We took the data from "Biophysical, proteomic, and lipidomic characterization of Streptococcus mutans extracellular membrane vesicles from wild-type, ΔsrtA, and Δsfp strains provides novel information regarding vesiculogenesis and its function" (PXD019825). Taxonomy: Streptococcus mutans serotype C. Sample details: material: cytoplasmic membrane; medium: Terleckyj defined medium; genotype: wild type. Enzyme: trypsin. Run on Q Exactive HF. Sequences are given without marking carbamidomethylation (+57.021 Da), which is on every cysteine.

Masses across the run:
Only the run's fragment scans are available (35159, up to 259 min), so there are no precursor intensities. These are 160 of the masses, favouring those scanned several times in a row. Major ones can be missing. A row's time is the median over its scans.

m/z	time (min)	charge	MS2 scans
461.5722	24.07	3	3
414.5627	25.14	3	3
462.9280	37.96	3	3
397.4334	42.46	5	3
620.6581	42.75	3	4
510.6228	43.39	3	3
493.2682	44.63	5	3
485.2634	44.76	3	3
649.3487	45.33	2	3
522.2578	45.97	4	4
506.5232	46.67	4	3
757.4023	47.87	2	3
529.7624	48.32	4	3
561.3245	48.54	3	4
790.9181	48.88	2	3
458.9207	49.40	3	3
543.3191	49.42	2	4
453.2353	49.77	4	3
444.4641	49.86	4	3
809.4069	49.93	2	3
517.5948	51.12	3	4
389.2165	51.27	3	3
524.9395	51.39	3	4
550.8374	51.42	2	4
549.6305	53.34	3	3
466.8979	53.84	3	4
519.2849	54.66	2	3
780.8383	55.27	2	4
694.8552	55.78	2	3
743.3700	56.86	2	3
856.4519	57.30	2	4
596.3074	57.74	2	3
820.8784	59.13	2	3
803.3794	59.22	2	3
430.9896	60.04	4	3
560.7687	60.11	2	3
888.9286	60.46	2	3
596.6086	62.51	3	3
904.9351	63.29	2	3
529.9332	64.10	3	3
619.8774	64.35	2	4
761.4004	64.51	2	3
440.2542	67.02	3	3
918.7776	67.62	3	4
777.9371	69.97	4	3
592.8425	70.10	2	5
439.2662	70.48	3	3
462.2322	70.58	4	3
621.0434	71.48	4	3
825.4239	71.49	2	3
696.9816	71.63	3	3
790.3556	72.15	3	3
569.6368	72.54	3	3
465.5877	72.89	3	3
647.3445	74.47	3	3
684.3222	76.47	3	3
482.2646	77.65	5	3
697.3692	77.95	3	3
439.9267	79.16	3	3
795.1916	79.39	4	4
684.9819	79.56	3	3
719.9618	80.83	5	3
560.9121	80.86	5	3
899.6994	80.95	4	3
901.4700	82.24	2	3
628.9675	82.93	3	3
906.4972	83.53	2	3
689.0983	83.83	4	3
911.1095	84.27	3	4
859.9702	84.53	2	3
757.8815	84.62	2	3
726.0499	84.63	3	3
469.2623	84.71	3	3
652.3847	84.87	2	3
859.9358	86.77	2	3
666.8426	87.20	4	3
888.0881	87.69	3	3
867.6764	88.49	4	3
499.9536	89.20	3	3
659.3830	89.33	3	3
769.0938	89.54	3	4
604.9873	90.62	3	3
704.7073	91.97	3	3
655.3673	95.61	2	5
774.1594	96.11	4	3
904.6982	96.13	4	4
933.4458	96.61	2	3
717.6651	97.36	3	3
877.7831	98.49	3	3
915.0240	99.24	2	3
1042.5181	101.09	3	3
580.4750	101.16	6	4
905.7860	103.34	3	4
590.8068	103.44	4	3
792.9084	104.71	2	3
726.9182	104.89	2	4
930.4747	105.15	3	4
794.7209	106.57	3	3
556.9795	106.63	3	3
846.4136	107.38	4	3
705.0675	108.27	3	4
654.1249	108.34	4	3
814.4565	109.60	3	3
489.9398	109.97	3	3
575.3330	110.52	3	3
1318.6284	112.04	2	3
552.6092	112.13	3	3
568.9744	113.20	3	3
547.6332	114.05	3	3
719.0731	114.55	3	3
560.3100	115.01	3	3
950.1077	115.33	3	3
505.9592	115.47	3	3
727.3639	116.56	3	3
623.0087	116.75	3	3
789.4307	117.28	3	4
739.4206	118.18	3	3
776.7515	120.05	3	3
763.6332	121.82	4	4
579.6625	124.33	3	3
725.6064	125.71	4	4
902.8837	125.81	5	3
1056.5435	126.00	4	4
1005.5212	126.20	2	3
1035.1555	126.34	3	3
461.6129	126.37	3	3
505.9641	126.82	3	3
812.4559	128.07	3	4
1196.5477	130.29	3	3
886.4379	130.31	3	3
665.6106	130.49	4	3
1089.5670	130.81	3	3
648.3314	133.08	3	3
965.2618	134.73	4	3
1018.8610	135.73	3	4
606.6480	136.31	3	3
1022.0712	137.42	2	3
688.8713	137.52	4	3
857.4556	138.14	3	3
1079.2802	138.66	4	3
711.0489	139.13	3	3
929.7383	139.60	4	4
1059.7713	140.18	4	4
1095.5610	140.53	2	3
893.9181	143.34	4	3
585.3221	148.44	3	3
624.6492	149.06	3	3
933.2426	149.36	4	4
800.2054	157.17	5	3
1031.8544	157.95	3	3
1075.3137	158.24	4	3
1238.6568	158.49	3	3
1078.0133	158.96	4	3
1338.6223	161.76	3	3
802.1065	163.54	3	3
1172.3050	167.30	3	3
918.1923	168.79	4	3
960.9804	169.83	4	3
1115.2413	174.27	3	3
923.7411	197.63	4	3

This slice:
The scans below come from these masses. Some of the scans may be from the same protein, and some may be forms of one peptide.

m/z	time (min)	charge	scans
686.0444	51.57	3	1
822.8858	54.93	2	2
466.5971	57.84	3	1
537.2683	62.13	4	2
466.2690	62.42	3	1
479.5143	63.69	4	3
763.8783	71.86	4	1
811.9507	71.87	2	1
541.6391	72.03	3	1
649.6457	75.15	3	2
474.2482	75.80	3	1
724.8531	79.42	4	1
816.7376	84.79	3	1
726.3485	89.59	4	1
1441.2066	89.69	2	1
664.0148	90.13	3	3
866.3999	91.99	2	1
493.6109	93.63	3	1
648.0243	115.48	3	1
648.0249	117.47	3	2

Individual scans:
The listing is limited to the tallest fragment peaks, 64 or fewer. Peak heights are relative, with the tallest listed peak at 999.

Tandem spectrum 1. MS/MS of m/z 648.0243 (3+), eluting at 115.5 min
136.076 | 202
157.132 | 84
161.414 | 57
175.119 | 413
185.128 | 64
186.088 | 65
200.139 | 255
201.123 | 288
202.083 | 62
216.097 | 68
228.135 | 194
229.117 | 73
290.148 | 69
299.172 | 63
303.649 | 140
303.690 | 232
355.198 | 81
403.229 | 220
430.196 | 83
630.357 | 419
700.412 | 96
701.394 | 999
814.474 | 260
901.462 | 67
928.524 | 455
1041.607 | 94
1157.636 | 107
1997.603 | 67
Candidate: LSTAVSNLDINIANILN(+0.98)R (0.99)
Protein: D-3-phosphoglycerate dehydrogenase (IGS65_000500, A0AAX1K2S6)
Assignments:
y6: 701.39
y8: 928.52
y5: 630.36
y1: 175.12
b2: 201.12
y7: 814.47
int(NL-CO): 200.14
y3: 403.23
int(NL): 228.14
y9: 1041.61
int(IA-CO): 157.13
int(SNLD): 430.20
b4-H2O: 355.20
int(LD): 229.12
y2: 290.15
b9: 901.46
int(AN): 186.09
int(IA): 185.13
int(NIA): 299.17
int(SN): 202.08

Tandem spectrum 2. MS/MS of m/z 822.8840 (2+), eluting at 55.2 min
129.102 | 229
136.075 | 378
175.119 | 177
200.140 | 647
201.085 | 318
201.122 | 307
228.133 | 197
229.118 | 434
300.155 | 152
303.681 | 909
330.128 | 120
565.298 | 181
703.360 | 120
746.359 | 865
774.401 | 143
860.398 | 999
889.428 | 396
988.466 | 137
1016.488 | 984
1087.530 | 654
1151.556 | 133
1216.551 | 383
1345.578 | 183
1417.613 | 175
Candidate: DLAEEAGVNPNTMQR (0.99)
Protein: GntR family transcriptional regulator (IGS65_002340, A0AAX1K3N4)
Assignments:
y7: 860.40
y9: 1016.49
y6: 746.36
y10: 1087.53
b2: 229.12
int(AE): 201.09
a2: 201.12
int(AGV): 228.13
y1: 175.12
b3: 300.16
int(AEE): 330.13

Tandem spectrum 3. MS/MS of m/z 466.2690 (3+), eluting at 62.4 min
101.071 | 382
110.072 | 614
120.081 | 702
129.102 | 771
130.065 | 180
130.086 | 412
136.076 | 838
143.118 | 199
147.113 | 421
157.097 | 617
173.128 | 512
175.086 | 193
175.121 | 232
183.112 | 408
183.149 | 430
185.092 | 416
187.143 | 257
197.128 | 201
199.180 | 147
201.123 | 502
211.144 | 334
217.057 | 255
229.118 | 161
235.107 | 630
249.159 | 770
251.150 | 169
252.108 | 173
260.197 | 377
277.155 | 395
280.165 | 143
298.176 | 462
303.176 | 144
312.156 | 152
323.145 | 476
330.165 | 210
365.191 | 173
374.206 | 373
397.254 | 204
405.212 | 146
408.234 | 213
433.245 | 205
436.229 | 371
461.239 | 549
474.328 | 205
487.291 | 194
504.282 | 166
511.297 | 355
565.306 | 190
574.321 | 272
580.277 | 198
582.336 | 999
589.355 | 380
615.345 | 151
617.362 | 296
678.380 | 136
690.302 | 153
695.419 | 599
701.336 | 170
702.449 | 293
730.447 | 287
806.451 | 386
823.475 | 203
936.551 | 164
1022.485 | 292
Candidate: SPIYLQIANHIK (0.99)
Protein: GntR family transcriptional regulator (IGS65_002340, A0AAX1K3N4)
Assignments:
y5: 582.34
imm. Y: 136.08
y1-H2O: 129.10
a2: 157.10
imm. H: 110.07
y6: 695.42
b4: 461.24
int(ANH): 323.15
b3: 298.18
y1: 147.11
b2: 185.09
y1-NH3: 130.09
y7-NH3: 806.45
imm. Q: 101.07
y2: 260.20
int(PIY): 374.21
int(IANH): 436.23
y4: 511.30
b5: 574.32
a4: 433.25
y3: 397.25
y7: 823.48
int(PIYL): 487.29
y5-NH3: 565.31
int(NHI): 365.19
int(PIYLQ): 615.35
int(YLQ): 405.21
b3-H2O: 280.17

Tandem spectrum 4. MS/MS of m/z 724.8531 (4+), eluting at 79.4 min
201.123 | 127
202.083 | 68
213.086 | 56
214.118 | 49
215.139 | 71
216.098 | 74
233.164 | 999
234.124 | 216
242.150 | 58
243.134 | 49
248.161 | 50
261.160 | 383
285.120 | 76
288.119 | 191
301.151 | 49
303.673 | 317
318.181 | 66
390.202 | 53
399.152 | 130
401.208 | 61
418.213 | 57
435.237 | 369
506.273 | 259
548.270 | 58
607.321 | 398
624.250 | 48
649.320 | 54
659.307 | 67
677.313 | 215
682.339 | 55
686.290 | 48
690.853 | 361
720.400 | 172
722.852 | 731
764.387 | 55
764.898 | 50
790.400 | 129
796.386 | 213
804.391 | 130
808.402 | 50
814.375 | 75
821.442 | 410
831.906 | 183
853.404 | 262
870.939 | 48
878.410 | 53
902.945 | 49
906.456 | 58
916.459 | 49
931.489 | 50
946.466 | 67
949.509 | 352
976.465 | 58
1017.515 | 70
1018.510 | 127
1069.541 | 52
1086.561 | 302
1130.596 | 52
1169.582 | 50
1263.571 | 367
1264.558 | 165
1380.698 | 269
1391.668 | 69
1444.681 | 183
Candidate: FIETGEITNSVNFPNM(+15.99)HQTLTAPYR (0.99)
Protein: D-3-phosphoglycerate dehydrogenase (IGS65_000500, A0AAX1K2S6)
Assignments:
a2: 233.16
y12²⁺: 722.85
y7: 821.44
y5: 607.32
b2: 261.16
y3: 435.24
y12-CH4SO²⁺: 690.85
y8: 949.51
y9: 1086.56
y12-CH4SO: 1380.70
y14²⁺: 853.40
y4: 506.27
b6: 677.31
y13²⁺: 796.39
int(ETG): 288.12
y12: 1444.68
y6: 720.40
b7: 790.40
int(TN): 216.10
int(IT): 215.14
int(NS): 202.08
b6-H2O: 659.31
y16²⁺: 946.47
b5: 548.27
y3-NH3: 418.21
y13-CH4SO²⁺: 764.39
a6: 649.32
b3: 390.20
y9-NH3: 1069.54
y8-H2O: 931.49
int(NSV): 301.15
y15²⁺: 902.95
int(VN): 214.12
int(IE): 243.13
int(PNM(+15.99)HQ): 624.25
y15-CH4SO²⁺: 870.94

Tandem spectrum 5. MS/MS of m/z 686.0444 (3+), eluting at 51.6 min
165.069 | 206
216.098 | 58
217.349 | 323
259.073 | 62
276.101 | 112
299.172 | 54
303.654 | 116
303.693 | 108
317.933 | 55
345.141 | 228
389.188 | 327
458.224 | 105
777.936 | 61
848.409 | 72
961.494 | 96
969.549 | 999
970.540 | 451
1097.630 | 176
Candidate: M(+15.99)QIISQEIKPGQQLATVR (0.90)
Protein: GntR family transcriptional regulator (IGS65_002340, A0AAX1K3N4)
Assignments:
y9: 969.55
b3: 389.19
int(SQE): 345.14
y10: 1097.63
b2: 276.10
int(ISQE): 458.22
b2-NH3: 259.07
y14²⁺: 777.94
int(SQ): 216.10

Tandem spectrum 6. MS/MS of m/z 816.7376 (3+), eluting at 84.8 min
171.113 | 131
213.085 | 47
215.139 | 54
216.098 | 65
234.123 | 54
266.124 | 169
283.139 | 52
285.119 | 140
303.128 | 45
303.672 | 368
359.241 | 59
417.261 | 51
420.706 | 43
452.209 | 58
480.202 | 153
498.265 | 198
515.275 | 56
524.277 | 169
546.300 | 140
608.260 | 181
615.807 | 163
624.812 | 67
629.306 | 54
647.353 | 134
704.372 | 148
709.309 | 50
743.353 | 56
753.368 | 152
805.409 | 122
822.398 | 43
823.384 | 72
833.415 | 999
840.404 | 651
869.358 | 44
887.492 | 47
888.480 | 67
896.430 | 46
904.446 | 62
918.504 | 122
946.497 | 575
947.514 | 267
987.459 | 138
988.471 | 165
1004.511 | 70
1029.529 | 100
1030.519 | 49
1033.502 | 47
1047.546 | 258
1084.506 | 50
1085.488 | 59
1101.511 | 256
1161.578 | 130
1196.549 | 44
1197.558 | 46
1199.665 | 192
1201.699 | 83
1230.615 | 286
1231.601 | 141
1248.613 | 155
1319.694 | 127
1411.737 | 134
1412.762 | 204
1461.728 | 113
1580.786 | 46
Candidate: RFIETGEITNSVNFPNMHQTL (0.99)
Protein: D-3-phosphoglycerate dehydrogenase (IGS65_000500, A0AAX1K2S6)
Assignments:
b7: 833.42
y7: 840.40
b8: 946.50
b11-H2O: 1230.62
b9: 1047.55
y9: 1101.51
y4: 498.27
int(PNMHQ): 608.26
b9²⁺: 524.28
int(HQ): 266.12
y8 M+1: 988.47
b11-H2O²⁺: 615.81
b11: 1248.61
int(PNMH): 480.20
b6: 704.37
b11-NH3: 1231.60
int(TNS-H2O): 285.12
b4: 546.30
y8: 987.46
b5: 647.35
b10: 1161.58
a8: 918.50
b13: 1461.73
b9-H2O: 1029.53
y7-NH3: 823.38
b11²⁺: 624.81
int(TN): 216.10
b9-H2O²⁺: 515.28
y6: 743.35
y5: 629.31
y2-H2O: 215.14
b3: 417.26
int(PNMHQT): 709.31
b9-NH3: 1030.52
int(TNS): 303.13
y7-H2O: 822.40
y7²⁺: 420.71

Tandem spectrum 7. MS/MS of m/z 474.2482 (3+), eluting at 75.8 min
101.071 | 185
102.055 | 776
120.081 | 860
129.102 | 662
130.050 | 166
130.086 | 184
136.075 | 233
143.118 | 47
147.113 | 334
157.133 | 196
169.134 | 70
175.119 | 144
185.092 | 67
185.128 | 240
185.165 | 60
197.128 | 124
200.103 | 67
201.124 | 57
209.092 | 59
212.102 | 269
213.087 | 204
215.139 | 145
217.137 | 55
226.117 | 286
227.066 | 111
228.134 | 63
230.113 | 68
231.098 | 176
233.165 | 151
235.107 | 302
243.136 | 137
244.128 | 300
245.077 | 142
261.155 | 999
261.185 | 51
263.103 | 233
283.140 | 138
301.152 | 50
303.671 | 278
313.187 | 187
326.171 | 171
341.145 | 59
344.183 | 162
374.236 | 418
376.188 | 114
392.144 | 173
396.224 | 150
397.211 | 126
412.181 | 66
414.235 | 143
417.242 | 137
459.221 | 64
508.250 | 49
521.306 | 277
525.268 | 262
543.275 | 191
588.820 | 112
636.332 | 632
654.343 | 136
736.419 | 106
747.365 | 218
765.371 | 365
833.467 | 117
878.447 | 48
Candidate: LAQTELEDFINK (0.99)
Protein: GntR family transcriptional regulator (IGS65_002340, A0AAX1K3N4)
Assignments:
y2: 261.16
imm. F: 120.08
imm. E: 102.06
y1-H2O: 129.10
y5: 636.33
y3: 374.24
y6: 765.37
y1: 147.11
int(DF-CO): 235.11
y2-NH3: 244.13
y4: 521.31
int(QT-H2O): 212.10
b5-H2O: 525.27
b2: 185.13
int(DF): 263.10
y6-H2O: 747.37
int(TE-H2O): 213.09
a2: 157.13
b5: 543.28
b3: 313.19
imm. Q: 101.07
y1-NH3: 130.09
int(TE): 231.10
int(EDF): 392.14
int(TEL-H2O): 326.17
int(TEL): 344.18
b4-H2O: 396.22
b4: 414.24
int(ED): 245.08
int(AQT-H2O): 283.14
b4-NH3: 397.21
int(DFI): 376.19
int(ED-H2O): 227.07
int(QT): 230.11
int(AQ): 200.10
int(IN): 228.13
int(AQT): 301.15

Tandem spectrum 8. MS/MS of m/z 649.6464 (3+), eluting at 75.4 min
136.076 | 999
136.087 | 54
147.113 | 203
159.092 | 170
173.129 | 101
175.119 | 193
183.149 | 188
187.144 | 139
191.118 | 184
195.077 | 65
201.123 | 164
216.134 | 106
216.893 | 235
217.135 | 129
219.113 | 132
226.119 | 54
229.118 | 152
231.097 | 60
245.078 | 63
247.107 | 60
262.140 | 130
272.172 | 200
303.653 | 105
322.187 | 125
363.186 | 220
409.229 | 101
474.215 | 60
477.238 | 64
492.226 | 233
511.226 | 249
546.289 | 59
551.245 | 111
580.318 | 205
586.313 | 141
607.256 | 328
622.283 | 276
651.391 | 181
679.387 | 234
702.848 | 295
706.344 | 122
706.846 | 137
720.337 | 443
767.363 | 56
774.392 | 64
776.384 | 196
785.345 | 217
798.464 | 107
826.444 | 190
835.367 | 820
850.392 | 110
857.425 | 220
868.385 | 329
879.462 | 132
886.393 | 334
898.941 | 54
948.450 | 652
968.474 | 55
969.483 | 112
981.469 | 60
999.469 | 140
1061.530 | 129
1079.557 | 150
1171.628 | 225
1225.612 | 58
Candidate: SKGDYAYTILDLDETDK (0.99)
Protein: D-3-phosphoglycerate dehydrogenase (IGS65_000500, A0AAX1K2S6)
Assignments:
imm. Y: 136.08
y7: 835.37
y8: 948.45
y6: 720.34
b8: 886.39
b8-H2O: 868.39
y5: 607.26
b6: 622.28
y4: 492.23
y3: 363.19
b7: 785.35
y1: 147.11
int(LD-CO): 201.12
int(LD): 229.12
b9: 999.47
y2: 262.14
y9: 1061.53
b5: 551.25
b2: 216.13
int(DE): 245.08
int(ET): 231.10
b9-H2O: 981.47
y4-H2O: 474.22

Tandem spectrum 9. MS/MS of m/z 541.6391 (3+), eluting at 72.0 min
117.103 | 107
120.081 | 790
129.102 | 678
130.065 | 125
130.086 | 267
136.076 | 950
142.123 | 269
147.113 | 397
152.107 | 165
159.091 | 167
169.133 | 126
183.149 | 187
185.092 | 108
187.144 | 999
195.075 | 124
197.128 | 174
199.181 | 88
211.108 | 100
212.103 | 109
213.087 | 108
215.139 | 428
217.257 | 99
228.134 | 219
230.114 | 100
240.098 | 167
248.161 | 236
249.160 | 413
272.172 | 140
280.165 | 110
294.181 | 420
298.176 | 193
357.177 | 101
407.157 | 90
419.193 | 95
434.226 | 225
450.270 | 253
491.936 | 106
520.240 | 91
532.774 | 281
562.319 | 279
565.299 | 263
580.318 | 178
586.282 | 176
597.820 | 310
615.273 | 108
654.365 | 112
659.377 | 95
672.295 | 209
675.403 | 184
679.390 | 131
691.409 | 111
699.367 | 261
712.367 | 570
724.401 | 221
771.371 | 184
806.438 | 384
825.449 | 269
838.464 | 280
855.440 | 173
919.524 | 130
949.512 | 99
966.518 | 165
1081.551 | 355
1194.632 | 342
Candidate: LTTILDQYIKGETK (0.99)
Protein: GntR family transcriptional regulator (IGS65_002340, A0AAX1K3N4)
Assignments:
a2: 187.14
imm. Y: 136.08
y1-H2O: 129.10
b2: 215.14
y1: 147.11
y9: 1081.55
y10: 1194.63
y10²⁺: 597.82
y9-NH3²⁺: 532.77
y7: 838.46
y5: 562.32
y1-NH3: 130.09
y2: 248.16
y4: 434.23
b3-H2O: 298.18
y6: 675.40
b2-H2O: 197.13
y8: 966.52
y11²⁺: 654.37
int(LDQ): 357.18
y8-NH3: 949.51
int(LDQY): 520.24
int(DQY): 407.16

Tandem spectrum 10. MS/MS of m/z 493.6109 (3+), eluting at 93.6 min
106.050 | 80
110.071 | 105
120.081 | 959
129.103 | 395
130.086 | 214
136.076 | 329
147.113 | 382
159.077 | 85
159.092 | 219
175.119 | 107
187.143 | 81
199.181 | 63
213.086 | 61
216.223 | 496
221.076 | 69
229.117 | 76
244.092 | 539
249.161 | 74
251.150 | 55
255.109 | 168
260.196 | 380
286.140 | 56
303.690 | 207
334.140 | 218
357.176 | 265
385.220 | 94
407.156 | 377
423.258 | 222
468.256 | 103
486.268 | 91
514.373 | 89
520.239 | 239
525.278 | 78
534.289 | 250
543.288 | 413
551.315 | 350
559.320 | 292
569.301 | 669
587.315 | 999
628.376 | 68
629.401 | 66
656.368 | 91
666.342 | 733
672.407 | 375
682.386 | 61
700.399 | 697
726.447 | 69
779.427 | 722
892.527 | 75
Candidate: DRLTTILDQYIK (0.99)
Protein: GntR family transcriptional regulator (IGS65_002340, A0AAX1K3N4)
Assignments:
b5: 587.32
y5: 666.34
y6: 779.43
b6: 700.40
b5-H2O: 569.30
int(DQ): 244.09
y1-H2O: 129.10
y1: 147.11
y2: 260.20
int(DQY): 407.16
a6: 672.41
y4: 551.32
imm. Y: 136.08
a5: 559.32
int(LDQ): 357.18
y4-NH3: 534.29
int(LDQY): 520.24
y3: 423.26
y1-NH3: 130.09
b2-NH3: 255.11
b4-H2O: 468.26
b3: 385.22
b4: 486.27
int(LD): 229.12
y7: 892.53
b6-H2O: 682.39

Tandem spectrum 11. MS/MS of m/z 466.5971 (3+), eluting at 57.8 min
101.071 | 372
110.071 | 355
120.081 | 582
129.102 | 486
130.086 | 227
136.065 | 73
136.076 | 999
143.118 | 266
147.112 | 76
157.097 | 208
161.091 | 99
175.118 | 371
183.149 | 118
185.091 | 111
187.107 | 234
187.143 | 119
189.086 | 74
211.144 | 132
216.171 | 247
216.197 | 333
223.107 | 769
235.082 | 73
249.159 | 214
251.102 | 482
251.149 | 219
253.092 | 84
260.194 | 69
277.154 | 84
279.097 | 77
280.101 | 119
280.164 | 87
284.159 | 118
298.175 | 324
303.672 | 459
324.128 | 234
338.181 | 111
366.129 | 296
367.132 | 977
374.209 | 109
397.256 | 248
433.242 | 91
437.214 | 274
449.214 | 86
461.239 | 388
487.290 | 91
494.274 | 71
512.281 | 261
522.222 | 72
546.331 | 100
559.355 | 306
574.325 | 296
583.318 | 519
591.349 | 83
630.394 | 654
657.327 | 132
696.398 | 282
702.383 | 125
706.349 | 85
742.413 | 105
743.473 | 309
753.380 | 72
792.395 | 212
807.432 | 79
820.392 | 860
Against scan 3, this peptide measures about 0.98 Da heavier. The peaks in common include that scan's b2, b3, b4, b5, y1, y2 and y3. Shifted by that mass: scan 3's y4 to 512.28, y5 to 583.32, y6 to 696.40.
Candidate: SPIYLQIAN(+0.98)HIK (0.99)
Protein: GntR family transcriptional regulator (IGS65_002340, A0AAX1K3N4)
Assignments:
imm. Y: 136.08
y5: 583.32
y1-H2O: 129.10
b4: 461.24
imm. Q: 101.07
imm. H: 110.07
b3: 298.18
b5: 574.33
y6: 696.40
int(IAN(+0.98)H): 437.21
y4: 512.28
y3: 397.26
int(AN(+0.98)H): 324.13
y1-NH3: 130.09
a2: 157.10
b6: 702.38
b2: 185.09
int(PIY): 374.21
a5: 546.33
int(PIYL): 487.29
a4: 433.24
b3-H2O: 280.16
y7-NH3: 807.43
y1: 147.11
y4-H2O: 494.27
y2: 260.19

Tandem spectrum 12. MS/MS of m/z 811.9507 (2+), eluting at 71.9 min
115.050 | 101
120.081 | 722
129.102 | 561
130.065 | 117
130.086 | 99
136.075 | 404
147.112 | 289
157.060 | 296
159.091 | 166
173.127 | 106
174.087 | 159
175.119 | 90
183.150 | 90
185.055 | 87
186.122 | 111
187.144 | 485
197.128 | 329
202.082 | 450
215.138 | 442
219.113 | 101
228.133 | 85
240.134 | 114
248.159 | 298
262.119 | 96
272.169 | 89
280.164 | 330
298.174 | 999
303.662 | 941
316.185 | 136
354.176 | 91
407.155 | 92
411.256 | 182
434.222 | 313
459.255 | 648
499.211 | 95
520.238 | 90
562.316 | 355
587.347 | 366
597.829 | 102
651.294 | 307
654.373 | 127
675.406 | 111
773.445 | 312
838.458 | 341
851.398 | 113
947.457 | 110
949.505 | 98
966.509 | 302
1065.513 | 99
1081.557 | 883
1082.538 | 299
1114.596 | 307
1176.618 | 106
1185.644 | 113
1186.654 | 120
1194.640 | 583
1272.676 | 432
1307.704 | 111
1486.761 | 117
The same neutral mass as scan 9, in a different charge state and at about the same time. Shared peaks include scan 9's y5, y6, y7, y8, y9, y10, y10²⁺ and y11²⁺.
Candidate: LTTILDQYIKGETK (0.99)
Protein: GntR family transcriptional regulator (IGS65_002340, A0AAX1K3N4)
Assignments:
b3-H2O: 298.17
y9: 1081.56
y10: 1194.64
y1-H2O: 129.10
a2: 187.14
b2: 215.14
imm. Y: 136.08
y5: 562.32
y7: 838.46
b2-H2O: 197.13
y4: 434.22
y8: 966.51
y2: 248.16
y1: 147.11
b4-H2O: 411.26
b3: 316.19
y11²⁺: 654.37
y6: 675.41
int(KG): 186.12
y11: 1307.70
y10-H2O: 1176.62
y10²⁺: 597.83
y1-NH3: 130.09
y8-NH3: 949.51
int(DQY): 407.16
int(LDQY): 520.24

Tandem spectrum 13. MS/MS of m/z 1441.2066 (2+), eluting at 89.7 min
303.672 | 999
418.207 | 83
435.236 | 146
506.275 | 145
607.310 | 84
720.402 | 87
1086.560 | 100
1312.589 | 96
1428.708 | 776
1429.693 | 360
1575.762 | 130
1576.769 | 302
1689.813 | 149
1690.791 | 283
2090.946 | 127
Candidate: FIETGEITNSVNFPNMHQTLTAPYR selected as M+1 (0.85)
Protein: D-3-phosphoglycerate dehydrogenase (IGS65_000500, A0AAX1K2S6)
Assignments:
y12: 1428.71
y13 M+1: 1576.77
y14: 1689.81
y3: 435.24
y4: 506.28
y13: 1575.76
y9: 1086.56
y6: 720.40
y5: 607.31
y3-NH3: 418.21

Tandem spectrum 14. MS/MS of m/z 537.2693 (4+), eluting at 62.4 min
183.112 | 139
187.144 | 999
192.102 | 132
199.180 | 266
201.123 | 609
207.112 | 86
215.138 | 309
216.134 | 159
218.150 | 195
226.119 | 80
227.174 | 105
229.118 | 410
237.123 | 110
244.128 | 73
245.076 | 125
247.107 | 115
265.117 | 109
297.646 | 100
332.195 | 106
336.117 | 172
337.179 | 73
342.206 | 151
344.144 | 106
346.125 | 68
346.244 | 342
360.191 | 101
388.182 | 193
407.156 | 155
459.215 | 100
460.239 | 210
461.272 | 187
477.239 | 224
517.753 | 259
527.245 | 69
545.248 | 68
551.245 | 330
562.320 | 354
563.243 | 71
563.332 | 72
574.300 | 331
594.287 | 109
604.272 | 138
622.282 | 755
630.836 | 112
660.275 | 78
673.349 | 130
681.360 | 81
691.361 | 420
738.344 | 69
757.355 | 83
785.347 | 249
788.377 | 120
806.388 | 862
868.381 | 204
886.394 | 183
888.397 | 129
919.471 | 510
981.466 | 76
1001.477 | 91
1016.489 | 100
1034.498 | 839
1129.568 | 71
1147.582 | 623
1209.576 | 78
Against scan 8, the neutral mass is about 199.13 Da heavier. Shared peaks include that scan's b2, b5, b6, b7 and b8. Moved by the same mass: scan 8's y1 to 346.24 (y3 here), y2 to 461.27 (y4 here), y3 to 562.32 (y5 here), y4 to 691.36 (y6 here), y5 to 806.39 (y7 here).
Candidate: SKGDYAYTILDLDETDKAK (0.99)
Protein: D-3-phosphoglycerate dehydrogenase (IGS65_000500, A0AAX1K2S6)
Assignments:
int(TI-CO): 187.14
y7: 806.39
y9: 1034.50
b6: 622.28
y10: 1147.58
y2-NH3: 201.12
y8: 919.47
y6: 691.36
int(LD): 229.12
y5: 562.32
y3: 346.24
y10²⁺: 574.30
b5: 551.25
int(TI): 215.14
int(IL-CO): 199.18
y9²⁺: 517.75
b7: 785.35
y8²⁺: 460.24
b8-H2O: 868.38
y2: 218.15
b4: 388.18
y4: 461.27
b8: 886.39
int(GDY): 336.12
b2: 216.13
int(GDYA): 407.16
b6-H2O: 604.27
y6-H2O: 673.35
int(DE): 245.08
y7-H2O: 788.38
int(YT-H2O): 247.11
y11²⁺: 630.84
int(YT-CO): 237.12
a6: 594.29
int(YT): 265.12
int(DLD): 344.14
int(IL): 227.17
y9-H2O: 1016.49
a7: 757.36
y12²⁺: 681.36
b11-H2O: 1209.58
b9-H2O: 981.47
y6-H2O²⁺: 337.18
int(DK): 244.13
y10-H2O: 1129.57
int(DET): 346.13

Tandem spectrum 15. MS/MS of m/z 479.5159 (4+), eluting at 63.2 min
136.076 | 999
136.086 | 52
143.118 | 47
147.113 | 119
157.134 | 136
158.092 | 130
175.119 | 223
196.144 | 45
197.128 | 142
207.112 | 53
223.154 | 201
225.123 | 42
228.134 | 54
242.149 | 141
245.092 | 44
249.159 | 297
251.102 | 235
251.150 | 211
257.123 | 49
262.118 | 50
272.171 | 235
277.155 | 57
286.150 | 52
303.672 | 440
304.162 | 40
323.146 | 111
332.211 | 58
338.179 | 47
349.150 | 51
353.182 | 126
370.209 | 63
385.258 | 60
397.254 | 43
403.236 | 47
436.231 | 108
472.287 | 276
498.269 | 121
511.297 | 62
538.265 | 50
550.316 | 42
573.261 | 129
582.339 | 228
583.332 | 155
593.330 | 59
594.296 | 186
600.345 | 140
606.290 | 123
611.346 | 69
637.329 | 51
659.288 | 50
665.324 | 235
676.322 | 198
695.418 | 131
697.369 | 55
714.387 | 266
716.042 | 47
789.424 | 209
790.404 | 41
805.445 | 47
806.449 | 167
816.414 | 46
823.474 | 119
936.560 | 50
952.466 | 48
Against scan 3, this peptide measures about 518.25 Da heavier. The peaks in common include scan 3's y1, y3, y4, y5, y6 and y7.
Candidate: FNEKSPIYLQIANHIK (0.99)
Protein: GntR family transcriptional regulator (IGS65_002340, A0AAX1K3N4)
Assignments:
imm. Y: 136.08
y5: 582.34
y7-NH3: 806.45
y6: 695.42
b5: 606.29
y1: 147.11
y7: 823.47
int(ANH): 323.15
int(IANH): 436.23
y4: 511.30
y8: 936.56
b2: 262.12
b2-NH3: 245.09
y3: 397.25
y9²⁺: 550.32
Another precursor seems to contribute: QIQQILNQSIPR (3+), giving y1 175.12, b2 242.15, y2 272.17, b3 370.21, y3 385.26, y4 472.29, b4 498.27, y5 600.35, b5 611.35, y6 714.39

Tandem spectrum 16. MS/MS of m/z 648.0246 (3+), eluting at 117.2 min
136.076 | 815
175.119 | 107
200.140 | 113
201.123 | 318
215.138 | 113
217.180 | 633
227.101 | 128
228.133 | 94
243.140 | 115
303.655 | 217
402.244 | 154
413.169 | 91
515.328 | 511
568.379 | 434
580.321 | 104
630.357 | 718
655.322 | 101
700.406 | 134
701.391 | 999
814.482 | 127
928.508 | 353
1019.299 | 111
Same precursor as scan 1, but 2 min later. A modification may sit on another residue here, which would move the fragments between the two sites. Recurring here: scan 1's b2, y1, y5, y6 and y7.
Candidate: LSTAVSNLDINIAN(+0.98)ILNR (0.90)
Protein: D-3-phosphoglycerate dehydrogenase (IGS65_000500, A0AAX1K2S6)
Assignments:
y6: 701.39
y5: 630.36
y4: 515.33
b2: 201.12
y3: 402.24
y7: 814.48
int(NL-CO): 200.14
y1: 175.12
int(NL): 228.13

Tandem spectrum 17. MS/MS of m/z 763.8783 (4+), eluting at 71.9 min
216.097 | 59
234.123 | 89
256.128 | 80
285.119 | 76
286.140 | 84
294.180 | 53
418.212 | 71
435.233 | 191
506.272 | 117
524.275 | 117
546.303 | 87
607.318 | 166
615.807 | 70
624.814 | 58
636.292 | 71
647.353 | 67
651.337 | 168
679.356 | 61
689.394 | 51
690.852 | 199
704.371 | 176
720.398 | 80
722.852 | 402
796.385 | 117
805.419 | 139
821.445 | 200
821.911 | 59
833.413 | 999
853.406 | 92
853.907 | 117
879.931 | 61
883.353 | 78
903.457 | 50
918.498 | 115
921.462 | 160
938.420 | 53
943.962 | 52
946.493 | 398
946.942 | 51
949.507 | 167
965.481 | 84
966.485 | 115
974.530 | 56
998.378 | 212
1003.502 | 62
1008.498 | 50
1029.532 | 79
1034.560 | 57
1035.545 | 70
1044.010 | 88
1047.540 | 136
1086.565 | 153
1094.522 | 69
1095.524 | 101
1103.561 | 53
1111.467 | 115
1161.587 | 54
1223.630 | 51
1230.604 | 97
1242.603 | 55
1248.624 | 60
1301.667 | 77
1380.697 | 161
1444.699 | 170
Relative to scan 4, this peptide measures about 156.10 Da heavier. Shared peaks include that scan's y6, y7, y8, y9, y12, y12²⁺, y13²⁺ and y14²⁺. Shifted by that mass: that scan's b3 to 546.30 (b4 here), b5 to 704.37 (b6 here), b6 to 833.41 (b7 here), b7 to 946.49 (b8 here).
Candidate: RFIETGEITNSVNFPNM(+15.99)HQTLTAPYR (0.99)
Protein: D-3-phosphoglycerate dehydrogenase (IGS65_000500, A0AAX1K2S6)
Assignments:
b7: 833.41
y12²⁺: 722.85
b8: 946.49
y7: 821.45
y12-CH4SO²⁺: 690.85
y3: 435.23
b6: 704.37
y12: 1444.70
y8: 949.51
y5: 607.32
y12-CH4SO: 1380.70
y9: 1086.57
a7: 805.42
b9: 1047.54
y14²⁺ M+1: 853.91
y4: 506.27
y13²⁺: 796.39
b9²⁺: 524.28
a8: 918.50
b11-H2O: 1230.60
y14²⁺: 853.41
b4: 546.30
y6: 720.40
b9-H2O: 1029.53
y3-NH3: 418.21
b11-H2O²⁺: 615.81
b5: 647.35
b11: 1248.62
int(TN): 216.10
b11²⁺: 624.81
b10: 1161.59

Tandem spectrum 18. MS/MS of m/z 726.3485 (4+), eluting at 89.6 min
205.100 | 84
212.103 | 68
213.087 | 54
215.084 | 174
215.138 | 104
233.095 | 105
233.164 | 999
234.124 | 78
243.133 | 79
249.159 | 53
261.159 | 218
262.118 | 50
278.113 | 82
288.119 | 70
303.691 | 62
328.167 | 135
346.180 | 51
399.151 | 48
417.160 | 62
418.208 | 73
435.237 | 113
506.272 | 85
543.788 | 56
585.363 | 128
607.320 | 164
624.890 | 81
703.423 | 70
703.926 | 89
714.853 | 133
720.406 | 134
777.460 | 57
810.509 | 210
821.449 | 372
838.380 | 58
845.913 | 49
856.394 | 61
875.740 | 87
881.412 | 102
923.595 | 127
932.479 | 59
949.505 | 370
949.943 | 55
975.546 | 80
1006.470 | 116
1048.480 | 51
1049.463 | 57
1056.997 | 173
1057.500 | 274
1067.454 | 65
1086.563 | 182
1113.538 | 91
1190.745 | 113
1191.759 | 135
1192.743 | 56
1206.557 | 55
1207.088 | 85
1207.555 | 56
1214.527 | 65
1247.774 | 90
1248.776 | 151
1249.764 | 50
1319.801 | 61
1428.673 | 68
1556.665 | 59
Candidate: no reliable match

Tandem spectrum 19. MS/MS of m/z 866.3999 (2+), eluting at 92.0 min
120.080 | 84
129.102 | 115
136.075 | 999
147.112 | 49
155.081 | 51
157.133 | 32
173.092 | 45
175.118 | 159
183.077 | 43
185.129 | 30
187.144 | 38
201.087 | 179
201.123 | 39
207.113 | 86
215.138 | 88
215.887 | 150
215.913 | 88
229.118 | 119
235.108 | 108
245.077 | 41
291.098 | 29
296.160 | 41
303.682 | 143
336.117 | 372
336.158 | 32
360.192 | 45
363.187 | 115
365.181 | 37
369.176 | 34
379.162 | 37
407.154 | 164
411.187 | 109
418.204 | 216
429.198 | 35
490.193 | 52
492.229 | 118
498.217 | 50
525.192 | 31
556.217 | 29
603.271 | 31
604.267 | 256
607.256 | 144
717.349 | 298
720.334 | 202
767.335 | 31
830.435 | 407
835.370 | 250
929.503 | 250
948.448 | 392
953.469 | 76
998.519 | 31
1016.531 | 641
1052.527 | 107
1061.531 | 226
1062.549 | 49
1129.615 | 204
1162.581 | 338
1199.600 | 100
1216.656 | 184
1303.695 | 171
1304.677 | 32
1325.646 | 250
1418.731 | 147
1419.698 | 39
Against scan 8, the neutral mass is about 215.13 Da lighter. The peaks in common include scan 8's y1, y3, y4, y5, y6, y7, y8 and y9. Moved by the same mass: scan 8's b5 to 336.12 (b3 here), b6 to 407.15 (b4 here).
Candidate: GDYAYTILDLDETDK (0.99)
Protein: D-3-phosphoglycerate dehydrogenase (IGS65_000500, A0AAX1K2S6)
Assignments:
imm. Y: 136.08
y8: 948.45
b3: 336.12
y10: 1162.58
y7: 835.37
y11: 1325.65
y9: 1061.53
y6: 720.33
b4: 407.15
y5: 607.26
y4: 492.23
y1-H2O: 129.10
y3: 363.19
y1: 147.11
a4: 379.16
Another precursor seems to contribute: EALDSSLSVIIADNER (2+), giving y1 175.12, b2 201.09, y3 418.20, b4 429.20, y5 604.27, y6 717.35, y7 830.44, y8 929.50, y9 1016.53, y10 1129.62, y11 1216.66

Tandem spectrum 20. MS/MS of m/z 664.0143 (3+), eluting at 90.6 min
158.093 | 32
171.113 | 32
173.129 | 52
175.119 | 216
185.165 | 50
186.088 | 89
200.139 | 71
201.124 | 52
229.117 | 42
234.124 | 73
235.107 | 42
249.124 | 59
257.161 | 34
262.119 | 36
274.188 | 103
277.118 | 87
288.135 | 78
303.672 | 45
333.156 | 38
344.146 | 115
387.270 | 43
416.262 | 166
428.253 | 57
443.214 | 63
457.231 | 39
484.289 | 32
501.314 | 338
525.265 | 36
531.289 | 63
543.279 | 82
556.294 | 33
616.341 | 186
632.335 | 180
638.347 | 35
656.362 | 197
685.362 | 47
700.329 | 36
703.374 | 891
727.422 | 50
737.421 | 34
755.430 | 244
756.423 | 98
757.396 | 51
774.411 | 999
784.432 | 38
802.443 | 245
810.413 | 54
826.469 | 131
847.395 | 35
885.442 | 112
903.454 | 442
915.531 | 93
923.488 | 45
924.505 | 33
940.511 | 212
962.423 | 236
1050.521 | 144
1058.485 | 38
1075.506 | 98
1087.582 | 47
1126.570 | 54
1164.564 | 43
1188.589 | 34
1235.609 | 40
Candidate: AKIDDLVANFEASDNIVR (0.99)
Protein: D-3-phosphoglycerate dehydrogenase (IGS65_000500, A0AAX1K2S6)
Assignments:
y7: 774.41
y6: 703.37
y8: 903.45
y4: 501.31
b7: 755.43
y1: 175.12
b9: 940.51
b6: 656.36
y5: 616.34
y9: 1050.52
b8: 826.47
int(IDD): 344.15
y8-H2O: 885.44
y2: 274.19
int(AN): 186.09
int(FE): 277.12
b5: 543.28
int(NF-CO): 234.12
b2: 200.14
int(DDLV): 443.21
int(FE-CO): 249.12
b4: 428.25
int(ID-CO): 201.12
y6-H2O: 685.36
b10: 1087.58
b9-NH3: 923.49
y10: 1164.56
y3: 387.27
int(ID): 229.12
y11: 1235.61
int(IDDL): 457.23
int(ANF): 333.16
b5-H2O: 525.27
int(NF): 262.12
b6-H2O: 638.35
y2-NH3: 257.16
b7-H2O: 737.42
y4-NH3: 484.29
y1-NH3: 158.09
int(VA): 171.11
Another precursor seems to contribute: DFKNDNLDILVATDVAAR (3+), giving y4 416.26, y5 531.29, y6 632.34, y8 802.44, b7 847.40, y9 915.53, b8 962.42, b9 1075.51, b10 1188.59

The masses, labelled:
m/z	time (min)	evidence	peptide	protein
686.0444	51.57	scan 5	M(+15.99)QIISQEIKPGQQLATVR	GntR family transcriptional regulator (A0AAX1K3N4)
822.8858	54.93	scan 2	DLAEEAGVNPNTMQR	GntR family transcriptional regulator (A0AAX1K3N4)
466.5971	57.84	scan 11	SPIYLQIAN(+0.98)HIK	GntR family transcriptional regulator (A0AAX1K3N4)
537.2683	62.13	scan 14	SKGDYAYTILDLDETDKAK	D-3-phosphoglycerate dehydrogenase (A0AAX1K2S6)
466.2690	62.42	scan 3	SPIYLQIANHIK	GntR family transcriptional regulator (A0AAX1K3N4)
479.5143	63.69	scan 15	FNEKSPIYLQIANHIK	GntR family transcriptional regulator (A0AAX1K3N4)
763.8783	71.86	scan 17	RFIETGEITNSVNFPNM(+15.99)HQTLTAPYR	D-3-phosphoglycerate dehydrogenase (A0AAX1K2S6)
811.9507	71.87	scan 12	LTTILDQYIKGETK	GntR family transcriptional regulator (A0AAX1K3N4)
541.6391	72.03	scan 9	LTTILDQYIKGETK	GntR family transcriptional regulator (A0AAX1K3N4)
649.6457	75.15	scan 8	SKGDYAYTILDLDETDK	D-3-phosphoglycerate dehydrogenase (A0AAX1K2S6)
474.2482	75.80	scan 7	LAQTELEDFINK	GntR family transcriptional regulator (A0AAX1K3N4)
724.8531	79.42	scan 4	FIETGEITNSVNFPNM(+15.99)HQTLTAPYR	D-3-phosphoglycerate dehydrogenase (A0AAX1K2S6)
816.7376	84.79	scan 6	RFIETGEITNSVNFPNMHQTL	D-3-phosphoglycerate dehydrogenase (A0AAX1K2S6)
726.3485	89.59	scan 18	unknown	-
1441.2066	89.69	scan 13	FIETGEITNSVNFPNMHQTLTAPYR selected as M+1	D-3-phosphoglycerate dehydrogenase (A0AAX1K2S6)
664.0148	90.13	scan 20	AKIDDLVANFEASDNIVR	D-3-phosphoglycerate dehydrogenase (A0AAX1K2S6)
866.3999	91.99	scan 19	GDYAYTILDLDETDK	D-3-phosphoglycerate dehydrogenase (A0AAX1K2S6)
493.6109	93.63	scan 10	DRLTTILDQYIK	GntR family transcriptional regulator (A0AAX1K3N4)
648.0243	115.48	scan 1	LSTAVSNLDINIANILN(+0.98)R	D-3-phosphoglycerate dehydrogenase (A0AAX1K2S6)
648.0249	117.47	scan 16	LSTAVSNLDINIAN(+0.98)ILNR	D-3-phosphoglycerate dehydrogenase (A0AAX1K2S6)

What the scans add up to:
- Scans 1, 4, 6, 8, 13, 14, 16, 17, 19 and 20: 8 peptides of D-3-phosphoglycerate dehydrogenase (IGS65_000500, A0AAX1K2S6). These scans cover residues 293-318 and 333-385 of its 393 residues.
- Scans 2, 3, 5, 7, 9, 10, 11, 12 and 15: 7 peptides of GntR family transcriptional regulator (IGS65_002340, A0AAX1K3N4). These scans cover residues 5-53, 88-99 and 108-123 of its 123 residues.